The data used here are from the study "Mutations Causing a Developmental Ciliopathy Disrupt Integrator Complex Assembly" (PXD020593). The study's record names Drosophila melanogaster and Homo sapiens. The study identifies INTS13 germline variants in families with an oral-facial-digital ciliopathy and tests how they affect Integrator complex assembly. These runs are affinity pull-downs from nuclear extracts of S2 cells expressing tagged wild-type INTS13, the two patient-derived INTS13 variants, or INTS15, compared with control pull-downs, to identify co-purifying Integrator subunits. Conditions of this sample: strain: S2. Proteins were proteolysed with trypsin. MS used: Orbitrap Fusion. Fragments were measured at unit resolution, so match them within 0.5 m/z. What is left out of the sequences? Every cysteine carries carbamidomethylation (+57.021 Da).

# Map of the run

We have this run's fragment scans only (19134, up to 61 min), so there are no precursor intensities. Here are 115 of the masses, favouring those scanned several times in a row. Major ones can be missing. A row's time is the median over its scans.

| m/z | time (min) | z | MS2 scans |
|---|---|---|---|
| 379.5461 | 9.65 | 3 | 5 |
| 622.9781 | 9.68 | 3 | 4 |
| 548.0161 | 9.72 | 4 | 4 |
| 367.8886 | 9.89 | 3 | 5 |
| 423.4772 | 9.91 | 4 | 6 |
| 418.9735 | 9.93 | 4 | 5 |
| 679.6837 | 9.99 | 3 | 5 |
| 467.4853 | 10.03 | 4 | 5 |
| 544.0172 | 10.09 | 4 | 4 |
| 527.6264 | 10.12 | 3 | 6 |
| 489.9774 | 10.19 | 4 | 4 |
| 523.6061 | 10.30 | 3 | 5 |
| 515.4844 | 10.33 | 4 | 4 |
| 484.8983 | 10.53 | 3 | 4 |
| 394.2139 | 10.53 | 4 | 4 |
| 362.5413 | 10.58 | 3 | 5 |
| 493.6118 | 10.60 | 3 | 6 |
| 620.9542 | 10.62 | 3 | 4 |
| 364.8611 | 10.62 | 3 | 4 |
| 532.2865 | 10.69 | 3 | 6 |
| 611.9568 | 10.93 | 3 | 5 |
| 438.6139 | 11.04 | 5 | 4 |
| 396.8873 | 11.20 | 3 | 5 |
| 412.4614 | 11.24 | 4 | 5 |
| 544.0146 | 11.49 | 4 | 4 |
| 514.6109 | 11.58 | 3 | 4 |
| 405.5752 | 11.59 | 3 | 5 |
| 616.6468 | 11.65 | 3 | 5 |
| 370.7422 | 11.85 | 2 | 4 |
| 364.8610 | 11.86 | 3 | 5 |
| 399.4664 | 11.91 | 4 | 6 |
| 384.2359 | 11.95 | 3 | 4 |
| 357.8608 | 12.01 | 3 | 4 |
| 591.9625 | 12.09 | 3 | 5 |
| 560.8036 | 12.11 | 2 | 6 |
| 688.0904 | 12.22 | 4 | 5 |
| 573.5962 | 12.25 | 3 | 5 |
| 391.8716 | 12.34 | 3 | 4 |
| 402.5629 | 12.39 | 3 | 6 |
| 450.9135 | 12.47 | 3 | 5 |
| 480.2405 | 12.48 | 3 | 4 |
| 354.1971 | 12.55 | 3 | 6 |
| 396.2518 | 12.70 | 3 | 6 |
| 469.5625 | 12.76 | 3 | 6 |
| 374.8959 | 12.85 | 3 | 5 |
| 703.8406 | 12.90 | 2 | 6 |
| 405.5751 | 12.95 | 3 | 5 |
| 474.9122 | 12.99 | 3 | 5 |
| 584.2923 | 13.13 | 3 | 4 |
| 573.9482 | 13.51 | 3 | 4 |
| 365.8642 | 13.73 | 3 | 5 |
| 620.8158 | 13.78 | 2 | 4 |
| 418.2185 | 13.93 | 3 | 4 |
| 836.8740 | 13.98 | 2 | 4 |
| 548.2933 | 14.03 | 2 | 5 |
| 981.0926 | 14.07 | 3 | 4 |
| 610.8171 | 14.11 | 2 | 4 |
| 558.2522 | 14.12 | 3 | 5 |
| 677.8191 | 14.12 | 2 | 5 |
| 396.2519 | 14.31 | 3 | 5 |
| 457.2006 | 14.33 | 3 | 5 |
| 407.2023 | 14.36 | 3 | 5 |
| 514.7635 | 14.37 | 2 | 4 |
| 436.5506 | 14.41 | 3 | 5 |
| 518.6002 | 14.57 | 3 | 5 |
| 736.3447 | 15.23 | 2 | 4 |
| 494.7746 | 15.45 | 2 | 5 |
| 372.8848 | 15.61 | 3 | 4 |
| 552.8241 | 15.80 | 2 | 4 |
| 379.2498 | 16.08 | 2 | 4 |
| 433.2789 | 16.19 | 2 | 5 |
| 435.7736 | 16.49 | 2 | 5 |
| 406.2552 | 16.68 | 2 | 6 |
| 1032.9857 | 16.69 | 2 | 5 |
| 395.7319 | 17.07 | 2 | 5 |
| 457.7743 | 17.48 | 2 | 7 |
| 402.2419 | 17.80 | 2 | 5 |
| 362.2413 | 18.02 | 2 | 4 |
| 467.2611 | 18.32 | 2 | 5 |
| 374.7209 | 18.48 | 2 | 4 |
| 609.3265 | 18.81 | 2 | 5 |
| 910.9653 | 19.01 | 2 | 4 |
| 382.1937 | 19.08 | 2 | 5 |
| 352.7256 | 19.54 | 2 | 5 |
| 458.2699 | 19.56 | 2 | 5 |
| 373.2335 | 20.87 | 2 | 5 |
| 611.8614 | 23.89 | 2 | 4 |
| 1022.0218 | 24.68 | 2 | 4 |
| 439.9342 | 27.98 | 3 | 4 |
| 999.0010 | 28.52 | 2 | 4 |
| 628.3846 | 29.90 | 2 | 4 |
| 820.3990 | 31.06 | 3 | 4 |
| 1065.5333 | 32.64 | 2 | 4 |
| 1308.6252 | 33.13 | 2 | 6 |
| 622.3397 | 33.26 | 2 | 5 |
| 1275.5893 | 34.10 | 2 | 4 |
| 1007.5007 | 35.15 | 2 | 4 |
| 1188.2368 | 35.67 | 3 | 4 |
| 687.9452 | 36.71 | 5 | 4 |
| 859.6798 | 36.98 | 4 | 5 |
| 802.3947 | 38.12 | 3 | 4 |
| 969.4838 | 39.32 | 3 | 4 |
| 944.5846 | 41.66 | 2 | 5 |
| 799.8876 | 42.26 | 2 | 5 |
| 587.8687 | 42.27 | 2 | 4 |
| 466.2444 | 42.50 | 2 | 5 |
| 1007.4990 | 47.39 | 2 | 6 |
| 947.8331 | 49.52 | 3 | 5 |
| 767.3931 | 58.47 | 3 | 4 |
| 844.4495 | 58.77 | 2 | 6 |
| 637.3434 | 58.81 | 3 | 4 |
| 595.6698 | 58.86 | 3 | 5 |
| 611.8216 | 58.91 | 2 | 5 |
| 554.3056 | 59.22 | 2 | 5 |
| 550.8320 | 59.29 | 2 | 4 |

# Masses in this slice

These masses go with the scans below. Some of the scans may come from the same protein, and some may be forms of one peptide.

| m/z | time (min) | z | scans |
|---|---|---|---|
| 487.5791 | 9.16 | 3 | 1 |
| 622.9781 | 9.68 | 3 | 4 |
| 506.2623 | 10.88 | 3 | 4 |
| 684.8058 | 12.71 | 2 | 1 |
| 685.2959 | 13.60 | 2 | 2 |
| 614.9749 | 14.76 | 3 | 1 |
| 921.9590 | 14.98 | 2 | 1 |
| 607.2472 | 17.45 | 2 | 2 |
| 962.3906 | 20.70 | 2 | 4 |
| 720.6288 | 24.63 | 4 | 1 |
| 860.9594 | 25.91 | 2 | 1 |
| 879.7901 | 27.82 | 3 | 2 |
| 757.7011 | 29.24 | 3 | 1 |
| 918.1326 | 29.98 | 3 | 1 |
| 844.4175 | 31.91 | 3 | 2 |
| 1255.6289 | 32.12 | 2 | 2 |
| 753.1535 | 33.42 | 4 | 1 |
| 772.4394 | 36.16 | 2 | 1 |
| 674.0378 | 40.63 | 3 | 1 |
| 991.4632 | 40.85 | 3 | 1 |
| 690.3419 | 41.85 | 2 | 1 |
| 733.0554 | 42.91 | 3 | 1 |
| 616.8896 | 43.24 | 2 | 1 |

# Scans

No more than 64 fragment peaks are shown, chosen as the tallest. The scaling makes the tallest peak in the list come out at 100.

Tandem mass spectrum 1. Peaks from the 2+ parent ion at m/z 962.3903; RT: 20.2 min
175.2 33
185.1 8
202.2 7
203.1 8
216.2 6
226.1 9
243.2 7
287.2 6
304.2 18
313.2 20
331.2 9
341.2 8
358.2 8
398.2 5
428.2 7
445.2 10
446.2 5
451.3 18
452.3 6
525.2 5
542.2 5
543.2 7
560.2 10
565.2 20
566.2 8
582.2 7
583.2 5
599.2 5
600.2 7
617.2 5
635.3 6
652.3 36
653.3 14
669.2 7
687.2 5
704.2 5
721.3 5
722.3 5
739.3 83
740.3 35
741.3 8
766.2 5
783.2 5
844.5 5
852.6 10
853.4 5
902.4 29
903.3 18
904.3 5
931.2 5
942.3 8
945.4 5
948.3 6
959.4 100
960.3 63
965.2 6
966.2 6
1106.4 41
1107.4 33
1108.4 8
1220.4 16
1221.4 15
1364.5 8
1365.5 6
Plausible peptides: {"DSQNN(deam)GSNFGYSSNFER": "fair", "DSQN(deam)NGSNFGYSSNFER": "speculative"}
Too few site-determining ions to place the modification firmly.
Matched peaks under the best match:
- 175.2: y1
- 304.2: y2
- 451.3: y3
- 565.2: y4
- 652.3: y5
- 739.3: y6
- 902.4: y7
- 959.4: y8
- 1106.4: y9
- 1220.4: y10
- 1364.5: y12
- 203.1: b2
- 331.2: b3
- 445.2: b4
- 560.2: b5
- 617.2: b6
- 704.2: b7
- 287.2: y2-NH3
- 635.3: y5-NH3
- 721.3: y6-H2O
- 722.3: y6-NH3
- 942.3: y8-NH3
- 852.6: y15-H2O(2+)
- 185.1: b2-H2O
- 313.2: b3-H2O
- 428.2: b4-NH3
- 542.2: b5-H2O
- 543.2: b5-NH3
- 599.2: b6-H2O
- 600.2: b6-NH3
- 687.2: b7-NH3
- 948.3: b9-NH3
- 452.3: y3 13C
- 566.2: y4 13C
- 653.3: y5 13C
- 740.3: y6 13C
- 903.3: y7 13C
- 960.3: y8 13C
- 1107.4: y9 13C
- 1221.4: y10 13C
- 1365.5: y12 13C

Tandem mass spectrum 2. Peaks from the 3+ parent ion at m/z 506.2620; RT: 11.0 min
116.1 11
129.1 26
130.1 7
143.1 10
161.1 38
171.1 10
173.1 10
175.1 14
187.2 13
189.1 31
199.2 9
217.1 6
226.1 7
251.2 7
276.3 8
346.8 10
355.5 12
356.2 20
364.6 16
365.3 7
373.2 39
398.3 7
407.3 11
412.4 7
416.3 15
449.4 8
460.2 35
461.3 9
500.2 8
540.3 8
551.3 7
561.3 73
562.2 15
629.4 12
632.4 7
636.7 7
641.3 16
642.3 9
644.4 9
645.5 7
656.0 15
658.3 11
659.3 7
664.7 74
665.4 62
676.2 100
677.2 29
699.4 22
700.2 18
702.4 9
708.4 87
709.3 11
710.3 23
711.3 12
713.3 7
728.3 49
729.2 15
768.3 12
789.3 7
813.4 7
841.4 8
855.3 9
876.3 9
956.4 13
Plausible peptides: {"TSARPQSIDTSPTR": "firm"}
Matched peaks:
- 175.1: y1
- 276.3: y2
- 373.2: y3
- 187.2: y3(2+)
- 460.2: y4
- 561.3: y5
- 676.2: y6
- 789.3: y7
- 876.3: y8
- 551.3: y10(2+)
- 629.4: y11(2+)
- 664.7: y12(2+)
- 708.4: y13(2+)
- 189.1: b2
- 416.3: b4
- 641.3: b6
- 728.3: b7
- 364.6: b7(2+)
- 841.4: b8
- 956.4: b9
- 658.3: y6-H2O
- 656.0: y12-H2O(2+)
- 171.1: b2-H2O
- 398.3: b4-H2O
- 412.4: b8-H2O(2+)
- 161.1: a2
- 461.3: y4 13C
- 562.2: y5 13C
- 642.3: b6 13C
- 677.2: y6 13C
- 729.2: b7 13C

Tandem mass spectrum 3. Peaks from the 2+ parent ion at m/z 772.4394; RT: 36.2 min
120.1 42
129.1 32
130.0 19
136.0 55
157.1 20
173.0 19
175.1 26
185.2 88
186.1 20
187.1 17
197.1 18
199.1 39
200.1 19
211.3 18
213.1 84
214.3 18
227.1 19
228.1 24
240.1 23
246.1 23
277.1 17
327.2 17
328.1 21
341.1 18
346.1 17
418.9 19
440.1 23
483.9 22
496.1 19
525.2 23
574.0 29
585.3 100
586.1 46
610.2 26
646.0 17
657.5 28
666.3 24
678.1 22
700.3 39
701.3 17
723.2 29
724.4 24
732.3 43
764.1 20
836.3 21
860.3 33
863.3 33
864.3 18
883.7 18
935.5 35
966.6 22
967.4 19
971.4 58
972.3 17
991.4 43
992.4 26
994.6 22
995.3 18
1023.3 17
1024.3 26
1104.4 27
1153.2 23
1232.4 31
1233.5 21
Plausible peptides: {"IVVGALQMAEILMR": "firm"}
Matched peaks:
- 175.1: y1
- 418.9: y3
- 732.3: y6
- 863.3: y7
- 991.4: y8
- 496.1: y8(2+)
- 1104.4: y9
- 1232.4: y11
- 666.3: y12(2+)
- 213.1: b2
- 440.1: b5
- 157.1: y1-H2O
- 185.2: a2
- 341.1: a4
- 525.2: a6
- 864.3: y7 13C
- 992.4: y8 13C
- 1233.5: y11 13C

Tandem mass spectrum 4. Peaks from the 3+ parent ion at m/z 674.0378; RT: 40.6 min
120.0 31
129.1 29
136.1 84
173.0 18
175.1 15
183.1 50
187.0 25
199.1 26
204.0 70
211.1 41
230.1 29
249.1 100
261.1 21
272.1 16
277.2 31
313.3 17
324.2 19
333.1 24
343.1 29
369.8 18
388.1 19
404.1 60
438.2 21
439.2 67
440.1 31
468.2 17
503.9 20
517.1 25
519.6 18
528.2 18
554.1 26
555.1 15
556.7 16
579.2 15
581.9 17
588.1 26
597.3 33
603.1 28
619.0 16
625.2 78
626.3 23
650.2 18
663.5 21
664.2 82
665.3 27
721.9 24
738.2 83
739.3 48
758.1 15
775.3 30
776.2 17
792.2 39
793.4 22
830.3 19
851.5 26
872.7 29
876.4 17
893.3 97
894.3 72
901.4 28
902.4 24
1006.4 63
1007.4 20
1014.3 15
Plausible peptides: {"LYPLLDDAIITQFLAEGK": "firm"}
Matched peaks:
- 204.0: y2
- 333.1: y3
- 404.1: y4
- 517.1: y5
- 664.2: y6
- 792.2: y7
- 893.3: y8
- 1006.4: y9
- 503.9: y9(2+)
- 872.7: y16(2+)
- 277.2: b2
- 830.3: b7
- 901.4: b8
- 1014.3: b9
- 129.1: y1-H2O
- 187.0: y2-NH3
- 876.4: y8-NH3
- 249.1: a2
- 120.0: immonium F
- 136.1: immonium Y
- 665.3: y6 13C
- 793.4: y7 13C
- 1007.4: y9 13C

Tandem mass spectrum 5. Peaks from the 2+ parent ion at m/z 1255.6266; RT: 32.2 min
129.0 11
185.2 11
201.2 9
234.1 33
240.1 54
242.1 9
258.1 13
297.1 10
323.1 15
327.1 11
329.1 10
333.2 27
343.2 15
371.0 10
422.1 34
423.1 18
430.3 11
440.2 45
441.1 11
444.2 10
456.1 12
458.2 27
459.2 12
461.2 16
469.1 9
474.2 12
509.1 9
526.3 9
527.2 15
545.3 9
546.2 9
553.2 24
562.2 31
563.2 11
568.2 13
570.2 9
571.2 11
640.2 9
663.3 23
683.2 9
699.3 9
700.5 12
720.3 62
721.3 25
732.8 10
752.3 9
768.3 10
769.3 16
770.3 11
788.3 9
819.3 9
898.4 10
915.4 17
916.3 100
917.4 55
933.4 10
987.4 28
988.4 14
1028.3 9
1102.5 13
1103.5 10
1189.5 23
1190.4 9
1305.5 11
Plausible peptides: {"GTVISLQSFLCN(deam)SDAPVGTTQVSK": "good"}
Matched peaks:
- 234.1: y2
- 333.2: y3
- 461.2: y4
- 562.2: y5
- 663.3: y6
- 720.3: y7
- 819.3: y8
- 916.3: y9
- 987.4: y10
- 1102.5: y11
- 732.8: y14(2+)
- 258.1: b3
- 371.0: b4
- 458.2: b5
- 571.2: b6
- 699.3: b7
- 933.4: b9
- 129.0: y1-H2O
- 444.2: y4-NH3
- 898.4: y9-H2O
- 240.1: b3-H2O
- 440.2: b5-H2O
- 553.2: b6-H2O
- 768.3: b8-H2O
- 769.3: b8-NH3
- 915.4: b9-H2O
- 343.2: a4
- 1189.5: y12 or b11-NH3
- 441.1: b5-H2O 13C
- 563.2: y5 13C
- 721.3: y7 13C
- 917.4: y9 13C
- 988.4: y10 13C
- 1103.5: y11 13C

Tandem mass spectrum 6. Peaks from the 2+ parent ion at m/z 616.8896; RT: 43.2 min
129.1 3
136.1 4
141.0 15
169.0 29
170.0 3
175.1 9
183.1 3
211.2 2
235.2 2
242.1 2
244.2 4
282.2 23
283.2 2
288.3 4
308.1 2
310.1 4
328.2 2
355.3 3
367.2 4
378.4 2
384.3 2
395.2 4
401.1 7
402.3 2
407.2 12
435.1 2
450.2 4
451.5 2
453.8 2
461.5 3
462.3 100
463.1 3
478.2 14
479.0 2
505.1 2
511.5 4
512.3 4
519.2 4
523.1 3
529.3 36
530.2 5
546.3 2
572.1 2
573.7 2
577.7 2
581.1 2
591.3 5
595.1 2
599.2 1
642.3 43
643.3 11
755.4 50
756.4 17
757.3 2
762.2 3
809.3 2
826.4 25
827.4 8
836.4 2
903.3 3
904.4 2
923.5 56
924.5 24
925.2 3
Plausible peptides: {"(pyro)-QVVPALIQLLR": "firm"}
Matched peaks:
- 175.1: y1
- 288.3: y2
- 401.1: y3
- 529.3: y4
- 642.3: y5
- 755.4: y6
- 826.4: y7
- 923.5: y8
- 462.3: y8(2+)
- 310.1: b3
- 407.2: b4
- 478.2: b5
- 591.3: b6
- 512.3: y4-NH3
- 183.1: a2
- 282.2: a3
- 450.2: a5
- 402.3: y3 13C
- 479.0: b5 13C
- 530.2: y4 13C
- 643.3: y5 13C
- 756.4: y6 13C
- 827.4: y7 13C
- 924.5: y8 13C

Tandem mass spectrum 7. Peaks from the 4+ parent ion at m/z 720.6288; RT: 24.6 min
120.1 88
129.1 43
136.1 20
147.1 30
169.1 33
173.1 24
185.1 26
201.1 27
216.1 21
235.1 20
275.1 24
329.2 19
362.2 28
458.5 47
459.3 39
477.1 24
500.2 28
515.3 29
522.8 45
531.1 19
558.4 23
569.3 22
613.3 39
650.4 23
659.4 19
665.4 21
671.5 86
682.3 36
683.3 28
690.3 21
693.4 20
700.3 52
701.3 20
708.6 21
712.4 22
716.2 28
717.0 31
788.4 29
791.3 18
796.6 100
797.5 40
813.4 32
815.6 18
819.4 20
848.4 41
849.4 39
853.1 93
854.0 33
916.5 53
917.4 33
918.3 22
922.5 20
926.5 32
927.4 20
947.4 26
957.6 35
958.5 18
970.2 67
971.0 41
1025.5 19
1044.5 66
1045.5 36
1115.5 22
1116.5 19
Plausible peptides: {"NKGTVISLQSFLCNSDAPVGTTQVSKK": "firm"}
Matched peaks:
- 147.1: y1
- 275.1: y2
- 362.2: y3
- 690.3: y6
- 791.3: y7
- 848.4: y8
- 947.4: y9
- 1044.5: y10
- 522.8: y10(2+)
- 1115.5: y11
- 558.4: y11(2+)
- 659.4: y13(2+)
- 796.6: y15(2+)
- 853.1: y16(2+)
- 926.5: y17(2+)
- 970.2: y18(2+)
- 922.5: y26(3+)
- 201.1: b4(2+)
- 500.2: b5
- 613.3: b6
- 700.3: b7
- 813.4: b8
- 650.4: y13-H2O(2+)
- 682.3: b7-H2O
- 120.1: immonium F
- 701.3: b7 13C
- 1045.5: y10 13C
- 1116.5: y11 13C

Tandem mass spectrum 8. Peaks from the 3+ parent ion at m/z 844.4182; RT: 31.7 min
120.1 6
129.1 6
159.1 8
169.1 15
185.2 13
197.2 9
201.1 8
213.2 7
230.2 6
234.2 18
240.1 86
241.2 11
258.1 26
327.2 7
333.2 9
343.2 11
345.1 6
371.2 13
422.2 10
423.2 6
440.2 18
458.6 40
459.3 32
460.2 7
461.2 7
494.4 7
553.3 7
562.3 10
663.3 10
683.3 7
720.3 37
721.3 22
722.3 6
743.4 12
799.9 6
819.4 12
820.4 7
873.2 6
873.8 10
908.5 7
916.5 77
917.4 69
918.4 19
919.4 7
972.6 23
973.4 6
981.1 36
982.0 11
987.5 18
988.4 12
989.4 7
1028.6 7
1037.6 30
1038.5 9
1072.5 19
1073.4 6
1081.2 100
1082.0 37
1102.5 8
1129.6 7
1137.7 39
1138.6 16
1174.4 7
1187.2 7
Compared with scan 5, the neutral mass is about 20.99 Da heavier. The peaks in common include scan 5's y2, y3, y5, y6, y7, y8, y9 and y10. Shifted by that mass, divided by the ion's charge: scan 5's y14(2+) to 743.4.
Plausible peptides: {"GTVISLQSFLCNSDAPVGTTQVSK with a sodium ion in place of a proton (+21.982 Da) (unlocalised)": "good"}
Matched peaks:
- 234.2: y2
- 333.2: y3
- 562.3: y5
- 663.3: y6
- 720.3: y7
- 819.4: y8
- 916.5: y9
- 987.5: y10
- 494.4: y10(2+)
- 743.4: y14(2+)
- 873.8: y16(2+)
- 981.1: y18(2+)
- 1037.6: y19(2+)
- 1081.2: y20(2+)
- 1137.7: y21(2+)
- 1187.2: y22(2+)
- 159.1: b2
- 258.1: b3
- 371.2: b4
- 129.1: y1-H2O
- 240.1: b3-H2O
- 440.2: b5-H2O
- 553.3: b6-H2O
- 230.2: a3
- 343.2: a4
- 120.1: immonium F
- 721.3: y7 13C
- 820.4: y8 13C
- 988.4: y10 13C

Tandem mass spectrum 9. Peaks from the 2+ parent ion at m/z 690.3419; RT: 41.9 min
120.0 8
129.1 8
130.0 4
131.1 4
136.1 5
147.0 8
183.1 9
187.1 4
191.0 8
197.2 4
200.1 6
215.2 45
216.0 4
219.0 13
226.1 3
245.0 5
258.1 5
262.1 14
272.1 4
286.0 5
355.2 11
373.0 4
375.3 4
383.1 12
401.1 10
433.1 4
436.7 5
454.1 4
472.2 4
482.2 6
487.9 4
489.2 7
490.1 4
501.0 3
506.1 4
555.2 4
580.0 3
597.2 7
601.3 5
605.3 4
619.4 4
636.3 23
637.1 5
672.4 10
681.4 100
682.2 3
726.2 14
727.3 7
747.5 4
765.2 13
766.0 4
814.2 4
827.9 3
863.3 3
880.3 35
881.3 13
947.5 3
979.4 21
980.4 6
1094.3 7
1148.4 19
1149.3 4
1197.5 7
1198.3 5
Plausible peptides: no peptide assigned

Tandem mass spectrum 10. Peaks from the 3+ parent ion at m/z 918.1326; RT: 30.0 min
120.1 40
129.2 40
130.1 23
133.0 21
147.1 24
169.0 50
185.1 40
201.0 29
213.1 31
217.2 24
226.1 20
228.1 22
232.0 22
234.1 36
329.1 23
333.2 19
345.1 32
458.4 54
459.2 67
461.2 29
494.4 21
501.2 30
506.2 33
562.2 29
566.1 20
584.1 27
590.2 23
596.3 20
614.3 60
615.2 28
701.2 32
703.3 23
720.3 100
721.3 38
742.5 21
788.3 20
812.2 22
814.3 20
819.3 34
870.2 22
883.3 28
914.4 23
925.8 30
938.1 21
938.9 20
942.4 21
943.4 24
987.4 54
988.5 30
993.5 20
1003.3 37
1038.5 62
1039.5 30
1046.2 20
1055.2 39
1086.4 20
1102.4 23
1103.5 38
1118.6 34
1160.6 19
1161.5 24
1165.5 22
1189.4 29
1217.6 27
Against scan 5, the neutral mass is about 242.14 Da heavier. The peaks in common include scan 5's y2, y3, y4, y5, y7, y8, y10 and y11.
Plausible peptides: {"N(deam)KGTVISLQSFLCNSDAPVGTTQVSK": "good"}
Matched peaks:
- 147.1: y1
- 234.1: y2
- 333.2: y3
- 461.2: y4
- 562.2: y5
- 720.3: y7
- 819.3: y8
- 987.4: y10
- 494.4: y10(2+)
- 1102.4: y11
- 1189.4: y12
- 501.2: b5
- 614.3: b6
- 701.2: b7
- 814.3: b8
- 942.4: b9
- 883.3: b16(2+)
- 703.3: y7-NH3
- 1217.6: y23-H2O(2+)
- 226.1: b2-H2O
- 596.3: b6-H2O
- 120.1: immonium F
- 615.2: b6 13C
- 721.3: y7 13C
- 988.5: y10 13C

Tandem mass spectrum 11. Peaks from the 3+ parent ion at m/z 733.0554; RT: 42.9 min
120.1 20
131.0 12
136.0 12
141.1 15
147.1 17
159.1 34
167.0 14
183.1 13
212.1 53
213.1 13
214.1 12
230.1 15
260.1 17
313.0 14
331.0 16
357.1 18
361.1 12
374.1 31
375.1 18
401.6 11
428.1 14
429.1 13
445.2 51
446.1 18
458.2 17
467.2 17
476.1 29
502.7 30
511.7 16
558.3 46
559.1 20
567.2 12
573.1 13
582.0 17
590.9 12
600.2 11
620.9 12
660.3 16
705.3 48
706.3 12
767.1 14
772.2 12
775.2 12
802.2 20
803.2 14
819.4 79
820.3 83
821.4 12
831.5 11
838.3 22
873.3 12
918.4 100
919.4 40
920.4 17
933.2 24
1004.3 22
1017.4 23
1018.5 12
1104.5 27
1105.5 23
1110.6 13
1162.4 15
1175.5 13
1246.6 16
Plausible peptides: {"GTATYDGTAIAASVVNFLANLK": "firm"}
Matched peaks:
- 147.1: y1
- 260.1: y2
- 374.1: y3
- 445.2: y4
- 558.3: y5
- 705.3: y6
- 819.4: y7
- 918.4: y8
- 1017.4: y9
- 1104.5: y10
- 1175.5: y11
- 1246.6: y12
- 159.1: b2
- 230.1: b3
- 331.0: b4
- 838.3: b9
- 511.7: b11(2+)
- 590.9: b13(2+)
- 820.3: b17(2+)
- 357.1: y3-NH3
- 428.1: y4-NH3
- 141.1: b2-H2O
- 212.1: b3-H2O
- 313.0: b4-H2O
- 502.7: b11-H2O(2+)
- 131.0: a2 or y2(2+)
- 476.1: b5-H2O or b10(2+)
- 120.1: immonium F
- 136.0: immonium Y
- 446.1: y4 13C
- 559.1: y5 13C
- 706.3: y6 13C
- 919.4: y8 13C
- 1018.5: y9 13C
- 1105.5: y10 13C

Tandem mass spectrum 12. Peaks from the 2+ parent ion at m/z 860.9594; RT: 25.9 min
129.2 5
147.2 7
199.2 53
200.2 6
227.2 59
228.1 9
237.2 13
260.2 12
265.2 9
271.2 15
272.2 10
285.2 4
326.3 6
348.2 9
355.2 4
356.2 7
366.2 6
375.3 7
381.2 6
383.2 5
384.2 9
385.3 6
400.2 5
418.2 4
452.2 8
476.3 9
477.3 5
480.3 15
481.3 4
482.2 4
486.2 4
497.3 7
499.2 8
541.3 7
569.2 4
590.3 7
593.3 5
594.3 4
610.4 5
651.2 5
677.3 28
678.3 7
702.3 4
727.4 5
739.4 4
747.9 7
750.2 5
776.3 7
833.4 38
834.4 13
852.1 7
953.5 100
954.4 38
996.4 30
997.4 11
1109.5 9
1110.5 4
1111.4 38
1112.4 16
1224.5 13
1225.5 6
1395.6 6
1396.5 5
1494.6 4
Plausible peptides: {"LIVGNLDYGVSNTDIK": "firm"}
Matched peaks:
- 147.2: y1
- 260.2: y2
- 375.3: y3
- 476.3: y4
- 590.3: y5
- 677.3: y6
- 776.3: y7
- 833.4: y8
- 996.4: y9
- 1111.4: y10
- 1224.5: y11
- 1395.6: y13
- 1494.6: y14
- 747.9: y14(2+)
- 227.2: b2
- 326.3: b3
- 383.2: b4
- 497.3: b5
- 610.4: b6
- 366.2: b4-NH3
- 480.3: b5-NH3
- 593.3: b6-NH3
- 199.2: a2
- 355.2: a4
- 852.1: precursor-H2O(2+)
- 481.3: b5-NH3 13C
- 678.3: y6 13C
- 834.4: y8 13C
- 997.4: y9 13C
- 1112.4: y10 13C
- 1225.5: y11 13C
- 1396.5: y13 13C

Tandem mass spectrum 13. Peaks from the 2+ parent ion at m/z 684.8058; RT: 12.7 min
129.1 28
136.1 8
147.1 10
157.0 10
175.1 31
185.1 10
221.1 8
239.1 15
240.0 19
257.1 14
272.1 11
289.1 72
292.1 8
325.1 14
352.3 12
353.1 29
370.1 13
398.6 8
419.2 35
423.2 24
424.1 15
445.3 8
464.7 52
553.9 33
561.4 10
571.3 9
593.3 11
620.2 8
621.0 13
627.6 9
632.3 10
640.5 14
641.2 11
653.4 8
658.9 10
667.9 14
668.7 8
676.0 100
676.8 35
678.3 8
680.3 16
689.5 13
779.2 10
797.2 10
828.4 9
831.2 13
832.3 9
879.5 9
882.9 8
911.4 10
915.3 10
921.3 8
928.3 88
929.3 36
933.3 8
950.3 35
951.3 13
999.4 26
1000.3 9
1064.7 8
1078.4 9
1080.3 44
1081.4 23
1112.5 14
Plausible peptides: {"RFDGFGNNGDNR": "good"}
Matched peaks:
- 175.1: y1
- 289.1: y2
- 950.3: y9
- 419.2: b3
- 680.3: b6
- 1080.3: b10
- 157.0: y1-H2O
- 272.1: y2-NH3
- 933.3: y9-NH3
- 129.1: a1
- 676.0: precursor-H2O(2+)
- 951.3: y9 13C
- 1081.4: b10 13C

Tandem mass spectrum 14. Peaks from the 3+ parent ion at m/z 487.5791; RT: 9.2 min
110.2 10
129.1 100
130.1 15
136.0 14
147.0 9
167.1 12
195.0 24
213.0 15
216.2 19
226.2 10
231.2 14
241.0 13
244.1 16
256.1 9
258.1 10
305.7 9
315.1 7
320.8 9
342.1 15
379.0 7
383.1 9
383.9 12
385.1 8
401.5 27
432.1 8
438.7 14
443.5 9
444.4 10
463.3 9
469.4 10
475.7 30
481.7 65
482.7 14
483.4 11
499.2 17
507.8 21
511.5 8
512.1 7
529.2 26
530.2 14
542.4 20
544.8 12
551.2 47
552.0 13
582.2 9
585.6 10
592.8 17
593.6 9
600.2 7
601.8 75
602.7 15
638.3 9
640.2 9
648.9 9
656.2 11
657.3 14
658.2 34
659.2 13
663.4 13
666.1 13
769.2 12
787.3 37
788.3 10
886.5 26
Plausible peptides: {"EETSKVEEERPK": "firm"}
Matched peaks:
- 147.0: y1
- 244.1: y2
- 529.2: y4
- 658.2: y5
- 787.3: y6
- 886.5: y7
- 507.8: y8(2+)
- 551.2: y9(2+)
- 601.8: y10(2+)
- 129.1: y1-H2O
- 512.1: y4-NH3
- 640.2: y5-H2O
- 241.0: b2-H2O
- 342.1: b3-H2O
- 600.2: b10-H2O(2+)
- 648.9: b11-H2O(2+)
- 481.7: precursor-H2O(3+)
- 659.2: y5 13C
- 788.3: y6 13C

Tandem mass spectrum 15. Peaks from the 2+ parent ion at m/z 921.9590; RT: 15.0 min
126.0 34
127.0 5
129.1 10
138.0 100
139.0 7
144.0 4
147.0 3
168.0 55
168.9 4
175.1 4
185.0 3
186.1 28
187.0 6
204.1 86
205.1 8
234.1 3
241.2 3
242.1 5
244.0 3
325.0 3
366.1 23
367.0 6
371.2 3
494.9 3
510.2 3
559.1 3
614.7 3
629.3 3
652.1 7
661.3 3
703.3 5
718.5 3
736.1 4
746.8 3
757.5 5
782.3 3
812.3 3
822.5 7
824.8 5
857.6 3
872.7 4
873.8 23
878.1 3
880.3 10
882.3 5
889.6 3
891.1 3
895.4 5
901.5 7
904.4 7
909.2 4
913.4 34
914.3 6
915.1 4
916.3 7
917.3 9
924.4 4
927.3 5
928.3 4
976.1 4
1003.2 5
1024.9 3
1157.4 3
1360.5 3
Plausible peptides: {"KSLPDRDDVNTPGSWR": "good"}
Matched peaks:
- 175.1: y1
- 703.3: y6
- 652.1: y11(2+)
- 812.3: b7
- 927.3: b8
- 913.4: precursor-H2O(2+)

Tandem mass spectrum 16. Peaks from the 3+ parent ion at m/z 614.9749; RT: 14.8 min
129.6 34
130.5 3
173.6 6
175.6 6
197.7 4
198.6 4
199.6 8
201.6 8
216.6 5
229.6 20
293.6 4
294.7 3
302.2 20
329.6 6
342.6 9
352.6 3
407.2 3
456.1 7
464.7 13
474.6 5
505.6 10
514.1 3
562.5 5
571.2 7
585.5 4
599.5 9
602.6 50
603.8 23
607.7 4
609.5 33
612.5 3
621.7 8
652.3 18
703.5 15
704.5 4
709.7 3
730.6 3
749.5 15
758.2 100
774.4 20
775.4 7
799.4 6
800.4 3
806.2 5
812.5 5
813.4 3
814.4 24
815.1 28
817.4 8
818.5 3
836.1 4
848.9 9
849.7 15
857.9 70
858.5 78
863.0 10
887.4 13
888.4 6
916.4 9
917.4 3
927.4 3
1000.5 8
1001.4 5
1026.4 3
The same neutral mass as scan 15, in a different charge state and at about the same time. Shared peaks include that scan's b7, y6 and y11(2+).
Plausible peptides: {"KSLPDRDDVNTPGSWR": "firm"}
Matched peaks:
- 505.6: y4
- 602.6: y5
- 703.5: y6
- 817.4: y7
- 916.4: y8
- 652.3: y11(2+)
- 709.7: y12(2+)
- 758.2: y13(2+)
- 814.4: y14(2+)
- 857.9: y15(2+)
- 812.5: b7
- 464.7: b8(2+)
- 514.1: b9(2+)
- 571.2: b10(2+)
- 621.7: b11(2+)
- 585.5: y5-NH3
- 603.8: y5 13C
- 704.5: y6 13C
- 813.4: b7 13C
- 818.5: y7 13C
- 917.4: y8 13C

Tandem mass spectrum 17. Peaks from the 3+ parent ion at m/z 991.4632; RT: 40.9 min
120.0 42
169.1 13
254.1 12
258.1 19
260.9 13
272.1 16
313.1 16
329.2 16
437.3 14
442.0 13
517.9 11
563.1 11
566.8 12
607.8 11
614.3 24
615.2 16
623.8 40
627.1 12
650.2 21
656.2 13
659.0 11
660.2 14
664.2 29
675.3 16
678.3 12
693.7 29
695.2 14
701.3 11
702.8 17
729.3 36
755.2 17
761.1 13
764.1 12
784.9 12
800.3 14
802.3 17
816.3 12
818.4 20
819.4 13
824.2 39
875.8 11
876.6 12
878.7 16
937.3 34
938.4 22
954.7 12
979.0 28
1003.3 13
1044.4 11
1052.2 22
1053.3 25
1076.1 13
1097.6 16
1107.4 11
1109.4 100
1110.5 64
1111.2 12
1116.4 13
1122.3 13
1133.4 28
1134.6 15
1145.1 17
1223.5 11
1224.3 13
Plausible peptides: {"IAQEGDVSDSMLASAAGFIGDLCTSFGPR": "firm"}
Matched peaks:
- 272.1: y2
- 329.2: y3
- 563.1: y5
- 664.2: y6
- 824.2: y7
- 937.3: y8
- 1052.2: y9
- 1109.4: y10
- 784.9: y15(2+)
- 313.1: b3
- 442.0: b4
- 614.3: b6
- 800.3: b8
- 1133.4: b11
- 623.8: b12(2+)
- 702.8: b14(2+)
- 802.3: b17(2+)
- 875.8: b18(2+)
- 254.1: y2-H2O
- 695.2: b7-H2O
- 1116.4: b11-NH3
- 729.3: b15-H2O(2+)
- 120.0: immonium F
- 938.4: y8 13C
- 1110.5: y10 13C
- 1134.6: b11 13C

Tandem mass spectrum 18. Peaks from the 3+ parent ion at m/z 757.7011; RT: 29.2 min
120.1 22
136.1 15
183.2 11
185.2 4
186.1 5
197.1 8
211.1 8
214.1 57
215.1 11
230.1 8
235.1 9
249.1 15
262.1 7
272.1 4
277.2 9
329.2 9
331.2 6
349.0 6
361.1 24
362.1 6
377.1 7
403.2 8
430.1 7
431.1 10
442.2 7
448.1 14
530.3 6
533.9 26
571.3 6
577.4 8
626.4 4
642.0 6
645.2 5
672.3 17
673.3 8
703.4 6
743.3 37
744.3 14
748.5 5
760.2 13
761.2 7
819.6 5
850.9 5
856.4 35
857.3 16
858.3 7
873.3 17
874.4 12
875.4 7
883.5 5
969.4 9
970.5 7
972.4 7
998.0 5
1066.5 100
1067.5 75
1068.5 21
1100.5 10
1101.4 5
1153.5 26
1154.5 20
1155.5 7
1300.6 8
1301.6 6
Plausible peptides: {"YLTQQTMGTFGAVLDDAHFR": "firm"}
Matched peaks:
- 230.1: y3(2+)
- 530.3: y4
- 645.2: y5
- 760.2: y6
- 873.3: y7
- 972.4: y8
- 1100.5: y10
- 819.6: y15(2+)
- 883.5: y16(2+)
- 998.0: y18(2+)
- 277.2: b2
- 442.2: y3-NH3
- 743.3: y6-NH3
- 856.4: y7-NH3
- 1153.5: b10-H2O
- 577.4: b10-H2O(2+)
- 249.1: a2
- 120.1: immonium F
- 136.1: immonium Y
- 744.3: y6-NH3 13C
- 761.2: y6 13C
- 857.3: y7-NH3 13C
- 874.4: y7 13C
- 1101.4: y10 13C
- 1154.5: b10-H2O 13C

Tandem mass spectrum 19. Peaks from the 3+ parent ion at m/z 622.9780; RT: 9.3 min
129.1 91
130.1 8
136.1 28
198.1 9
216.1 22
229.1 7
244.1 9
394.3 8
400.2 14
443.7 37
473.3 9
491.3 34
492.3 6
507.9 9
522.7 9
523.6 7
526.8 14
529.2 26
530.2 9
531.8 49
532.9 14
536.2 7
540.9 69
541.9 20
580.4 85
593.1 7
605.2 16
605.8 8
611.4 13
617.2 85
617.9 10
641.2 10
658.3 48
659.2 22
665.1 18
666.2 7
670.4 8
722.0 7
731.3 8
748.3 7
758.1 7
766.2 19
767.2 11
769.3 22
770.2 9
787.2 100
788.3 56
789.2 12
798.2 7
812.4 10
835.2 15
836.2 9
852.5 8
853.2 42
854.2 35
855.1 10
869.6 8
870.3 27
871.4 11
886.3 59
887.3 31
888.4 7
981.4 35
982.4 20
Compared with scan 14, this peptide measures about 406.20 Da heavier. The peaks in common include that scan's y2, y4, y5, y6, y7 and y8(2+).
Plausible peptides: {"YSREETSKVEEERPK": "firm"}
Matched peaks:
- 244.1: y2
- 400.2: y3
- 529.2: y4
- 658.3: y5
- 787.2: y6
- 394.3: y6(2+)
- 886.3: y7
- 443.7: y7(2+)
- 507.9: y8(2+)
- 731.3: y12(2+)
- 852.5: y14(2+)
- 536.2: b4
- 665.1: b5
- 766.2: b6
- 853.2: b7
- 981.4: b8
- 491.3: b8(2+)
- 540.9: b9(2+)
- 605.2: b10(2+)
- 812.4: b13(2+)
- 129.1: y1-H2O
- 641.2: y5-NH3
- 769.3: y6-H2O
- 748.3: b6-H2O
- 531.8: b9-H2O(2+)
- 617.2: precursor-H2O(3+)
- 136.1: immonium Y
- 530.2: y4 13C
- 659.2: y5 13C
- 767.2: b6 13C
- 788.3: y6 13C
- 887.3: y7 13C
- 982.4: b8 13C

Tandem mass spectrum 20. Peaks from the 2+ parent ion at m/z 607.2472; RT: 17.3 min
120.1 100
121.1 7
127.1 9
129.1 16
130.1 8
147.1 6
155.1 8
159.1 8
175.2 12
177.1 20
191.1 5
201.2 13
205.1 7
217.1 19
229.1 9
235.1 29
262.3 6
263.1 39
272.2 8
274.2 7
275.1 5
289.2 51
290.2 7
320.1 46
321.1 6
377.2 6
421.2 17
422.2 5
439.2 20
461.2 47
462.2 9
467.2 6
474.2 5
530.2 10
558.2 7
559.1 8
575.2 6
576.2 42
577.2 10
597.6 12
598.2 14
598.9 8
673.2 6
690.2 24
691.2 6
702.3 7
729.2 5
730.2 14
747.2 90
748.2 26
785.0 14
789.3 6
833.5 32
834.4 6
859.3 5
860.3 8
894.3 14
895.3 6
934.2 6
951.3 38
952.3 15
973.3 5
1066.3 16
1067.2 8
Plausible peptides: {"FDGFGNN(deam)GDNR": "good"}
Matched peaks:
- 175.2: y1
- 289.2: y2
- 461.2: y4
- 576.2: y5
- 690.2: y6
- 747.2: y7
- 894.3: y8
- 951.3: y9
- 1066.3: y10
- 263.1: b2
- 320.1: b3
- 467.2: b4
- 272.2: y2-NH3
- 558.2: y5-H2O
- 559.1: y5-NH3
- 673.2: y6-NH3
- 729.2: y7-H2O
- 730.2: y7-NH3
- 934.2: y9-NH3
- 235.1: a2
- 439.2: a4
- 598.2: precursor-H2O(2+)
- 462.2: y4 13C
- 577.2: y5 13C
- 691.2: y6 13C
- 748.2: y7 13C
- 895.3: y8 13C
- 952.3: y9 13C
- 1067.2: y10 13C

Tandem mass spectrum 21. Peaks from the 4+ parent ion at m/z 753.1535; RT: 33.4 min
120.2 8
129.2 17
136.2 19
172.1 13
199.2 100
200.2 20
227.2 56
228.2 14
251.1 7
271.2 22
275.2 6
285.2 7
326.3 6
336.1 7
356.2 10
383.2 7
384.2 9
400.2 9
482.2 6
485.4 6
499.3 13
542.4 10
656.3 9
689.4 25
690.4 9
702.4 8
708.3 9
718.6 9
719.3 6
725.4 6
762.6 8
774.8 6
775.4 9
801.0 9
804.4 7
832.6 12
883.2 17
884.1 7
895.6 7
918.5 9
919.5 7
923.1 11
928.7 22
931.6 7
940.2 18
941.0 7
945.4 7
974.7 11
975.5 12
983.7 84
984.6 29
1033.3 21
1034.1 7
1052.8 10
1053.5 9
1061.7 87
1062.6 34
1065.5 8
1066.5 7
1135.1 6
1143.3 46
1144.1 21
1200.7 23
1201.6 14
Relative to scan 12, this peptide measures about 1288.68 Da heavier. Recurring here: scan 12's b2, b3 and b4.
Plausible peptides: {"LIVGNLDYGVSNTDIKELFNDFGPIKK": "firm"}
Matched peaks:
- 275.2: y2
- 485.4: y4
- 542.4: y5
- 689.4: y6
- 804.4: y7
- 918.5: y8
- 1065.5: y9
- 718.6: y12(2+)
- 775.4: y13(2+)
- 832.6: y14(2+)
- 883.2: y15(2+)
- 940.2: y16(2+)
- 983.7: y17(2+)
- 656.3: y17(3+)
- 1033.3: y18(2+)
- 1061.7: y19(2+)
- 1143.3: y20(2+)
- 762.6: y20(3+)
- 1200.7: y21(2+)
- 801.0: y21(3+)
- 895.6: y24(3+)
- 227.2: b2
- 326.3: b3
- 383.2: b4
- 725.4: b7
- 945.4: b9
- 129.2: y1-H2O
- 974.7: y17-H2O(2+)
- 1052.8: y19-H2O(2+)
- 199.2: a2
- 708.3: y19(3+) or b7-NH3
- 928.7: y25(3+) or b9-NH3
- 120.2: immonium F
- 136.2: immonium Y
- 690.4: y6 13C
- 1066.5: y9 13C

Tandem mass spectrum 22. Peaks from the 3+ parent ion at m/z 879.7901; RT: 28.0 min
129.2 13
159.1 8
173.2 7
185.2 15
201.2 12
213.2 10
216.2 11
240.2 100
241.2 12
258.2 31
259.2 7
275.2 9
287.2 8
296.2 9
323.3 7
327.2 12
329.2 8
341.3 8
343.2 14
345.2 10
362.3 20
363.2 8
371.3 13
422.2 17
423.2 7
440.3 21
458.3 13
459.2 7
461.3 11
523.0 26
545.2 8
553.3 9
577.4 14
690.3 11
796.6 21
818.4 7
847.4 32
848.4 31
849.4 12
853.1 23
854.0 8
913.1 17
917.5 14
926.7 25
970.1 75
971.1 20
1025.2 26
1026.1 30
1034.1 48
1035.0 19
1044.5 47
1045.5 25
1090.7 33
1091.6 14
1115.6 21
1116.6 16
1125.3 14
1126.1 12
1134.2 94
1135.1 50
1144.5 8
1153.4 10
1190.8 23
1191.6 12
Compared with scan 7, this peptide measures about 242.14 Da lighter. Recurring here: scan 7's y6, y10, y10(2+), y11, y15(2+), y16(2+), y17(2+) and y18(2+). Moved by the same mass: that scan's b5 to 258.2 (b3 here), b6 to 371.3 (b4 here), b7 to 458.3 (b5 here).
Plausible peptides: {"GTVISLQSFLCNSDAPVGTTQVSKK": "firm"}
Matched peaks:
- 275.2: y2
- 362.3: y3
- 461.3: y4
- 690.3: y6
- 1044.5: y10
- 523.0: y10(2+)
- 1115.6: y11
- 796.6: y15(2+)
- 853.1: y16(2+)
- 926.7: y17(2+)
- 970.1: y18(2+)
- 1034.1: y19(2+)
- 1090.7: y20(2+)
- 1134.2: y21(2+)
- 1190.8: y22(2+)
- 159.1: b2
- 258.2: b3
- 371.3: b4
- 458.3: b5
- 345.2: y3-NH3
- 917.5: y17-H2O(2+)
- 240.2: b3-H2O
- 553.3: b6-H2O
- 343.2: a4
- 440.3: b5-H2O or y13(3+)
- 1025.2: b20(2+) or y19-H2O(2+)
- 1045.5: y10 13C
- 1116.6: y11 13C

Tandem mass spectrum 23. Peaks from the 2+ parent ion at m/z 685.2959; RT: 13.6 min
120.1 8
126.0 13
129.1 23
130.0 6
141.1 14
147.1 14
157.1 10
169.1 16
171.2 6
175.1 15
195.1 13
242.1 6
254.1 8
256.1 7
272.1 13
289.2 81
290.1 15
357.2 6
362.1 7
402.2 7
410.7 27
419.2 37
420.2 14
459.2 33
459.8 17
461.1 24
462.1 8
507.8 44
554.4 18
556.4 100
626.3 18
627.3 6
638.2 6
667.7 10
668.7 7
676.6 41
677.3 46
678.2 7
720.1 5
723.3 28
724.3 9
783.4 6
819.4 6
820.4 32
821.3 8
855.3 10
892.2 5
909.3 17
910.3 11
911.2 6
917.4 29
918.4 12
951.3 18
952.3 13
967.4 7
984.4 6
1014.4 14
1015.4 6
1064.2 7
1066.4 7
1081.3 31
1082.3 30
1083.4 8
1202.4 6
Relative to scan 13, the neutral mass is about 0.98 Da heavier. Shared peaks include that scan's b3, y1 and y2.
Plausible peptides: {"RFDGFGNN(deam)GDNR": "tentative"}
Matched peaks:
- 175.1: y1
- 289.2: y2
- 461.1: y4
- 951.3: y9
- 1066.4: y10
- 419.2: b3
- 909.3: b8
- 1081.3: b10
- 157.1: y1-H2O
- 272.1: y2-NH3
- 402.2: b3-NH3
- 459.2: b4-NH3
- 892.2: b8-NH3
- 1064.2: b10-NH3
- 129.1: a1
- 676.6: precursor-H2O(2+)
- 120.1: immonium F
- 420.2: b3 13C
- 462.1: y4 13C
- 910.3: b8 13C
- 952.3: y9 13C

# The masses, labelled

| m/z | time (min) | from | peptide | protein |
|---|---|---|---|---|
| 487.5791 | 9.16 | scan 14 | EETSKVEEERPK | eIF4B |
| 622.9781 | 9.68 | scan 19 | YSREETSKVEEERPK | eIF4B |
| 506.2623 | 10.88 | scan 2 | TSARPQSIDTSPTR | eIF4B |
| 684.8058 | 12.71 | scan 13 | RFDGFGNNGDNR | eIF4B |
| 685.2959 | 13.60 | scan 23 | RFDGFGNN(deam)GDNR (uncertain) | eIF4B, if the peptide is right |
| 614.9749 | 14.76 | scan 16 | KSLPDRDDVNTPGSWR | eIF4B |
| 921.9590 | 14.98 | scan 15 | KSLPDRDDVNTPGSWR | eIF4B |
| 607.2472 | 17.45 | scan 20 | FDGFGNN(deam)GDNR | eIF4B |
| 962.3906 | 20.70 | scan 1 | DSQNN(deam)GSNFGYSSNFER (site uncertain) | eIF4B |
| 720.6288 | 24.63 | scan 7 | NKGTVISLQSFLCNSDAPVGTTQVSKK | eIF4B |
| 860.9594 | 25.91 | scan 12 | LIVGNLDYGVSNTDIK | Ref1 |
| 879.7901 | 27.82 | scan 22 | GTVISLQSFLCNSDAPVGTTQVSKK | eIF4B |
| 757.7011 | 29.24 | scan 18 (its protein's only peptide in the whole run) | YLTQQTMGTFGAVLDDAHFR | Ssl1 (rests on one peptide) |
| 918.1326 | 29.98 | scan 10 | N(deam)KGTVISLQSFLCNSDAPVGTTQVSK | eIF4B |
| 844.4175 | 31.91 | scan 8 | GTVISLQSFLCNSDAPVGTTQVSK, carrying a sodium ion in place of a proton (+21.982 Da) at an undetermined site | eIF4B |
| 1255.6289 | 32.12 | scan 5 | GTVISLQSFLCN(deam)SDAPVGTTQVSK | eIF4B |
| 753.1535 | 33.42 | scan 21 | LIVGNLDYGVSNTDIKELFNDFGPIKK | Ref1 |
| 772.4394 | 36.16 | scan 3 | IVVGALQMAEILMR | E3 ubiquitin-protein ligase (F6M9W0) |
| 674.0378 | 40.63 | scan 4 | LYPLLDDAIITQFLAEGK | Fs(2)Ket |
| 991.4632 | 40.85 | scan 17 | IAQEGDVSDSMLASAAGFIGDLCTSFGPR | Fs(2)Ket |
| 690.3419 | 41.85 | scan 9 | unlabelled | - |
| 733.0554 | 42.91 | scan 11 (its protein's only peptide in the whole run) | GTATYDGTAIAASVVNFLANLK | Msh6 (rests on one peptide) |
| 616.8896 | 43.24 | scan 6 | (pyro)-QVVPALIQLLR | E3 ubiquitin-protein ligase (F6M9W0) |

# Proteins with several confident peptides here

- Scans 1, 2, 5, 7, 8, 10, 13, 14, 15, 16, 19, 20 and 22: 11 peptides of Eukaryotic initiation factor 4B (eIF4B, Q7PLL3). These scans cover residues 11-37, 169-180, 188-204, 211-240 and 261-275 of its 459 residues. Scan 23 may belong here too.
- Scans 3 and 6: 2 peptides of E3 ubiquitin-protein ligase (F6M9W0). These scans cover residues 1126-1136 and 1620-1633 of its 3140 residues.
- Scans 4 and 17: 2 peptides of Importin subunit beta (Fs(2)Ket, O18388). These scans cover residues 810-856 of its 884 residues.
- Scans 12 and 21: 2 peptides of LD24793p (Ref1, Q9V3E7). These scans cover residues 111-137 of its 266 residues.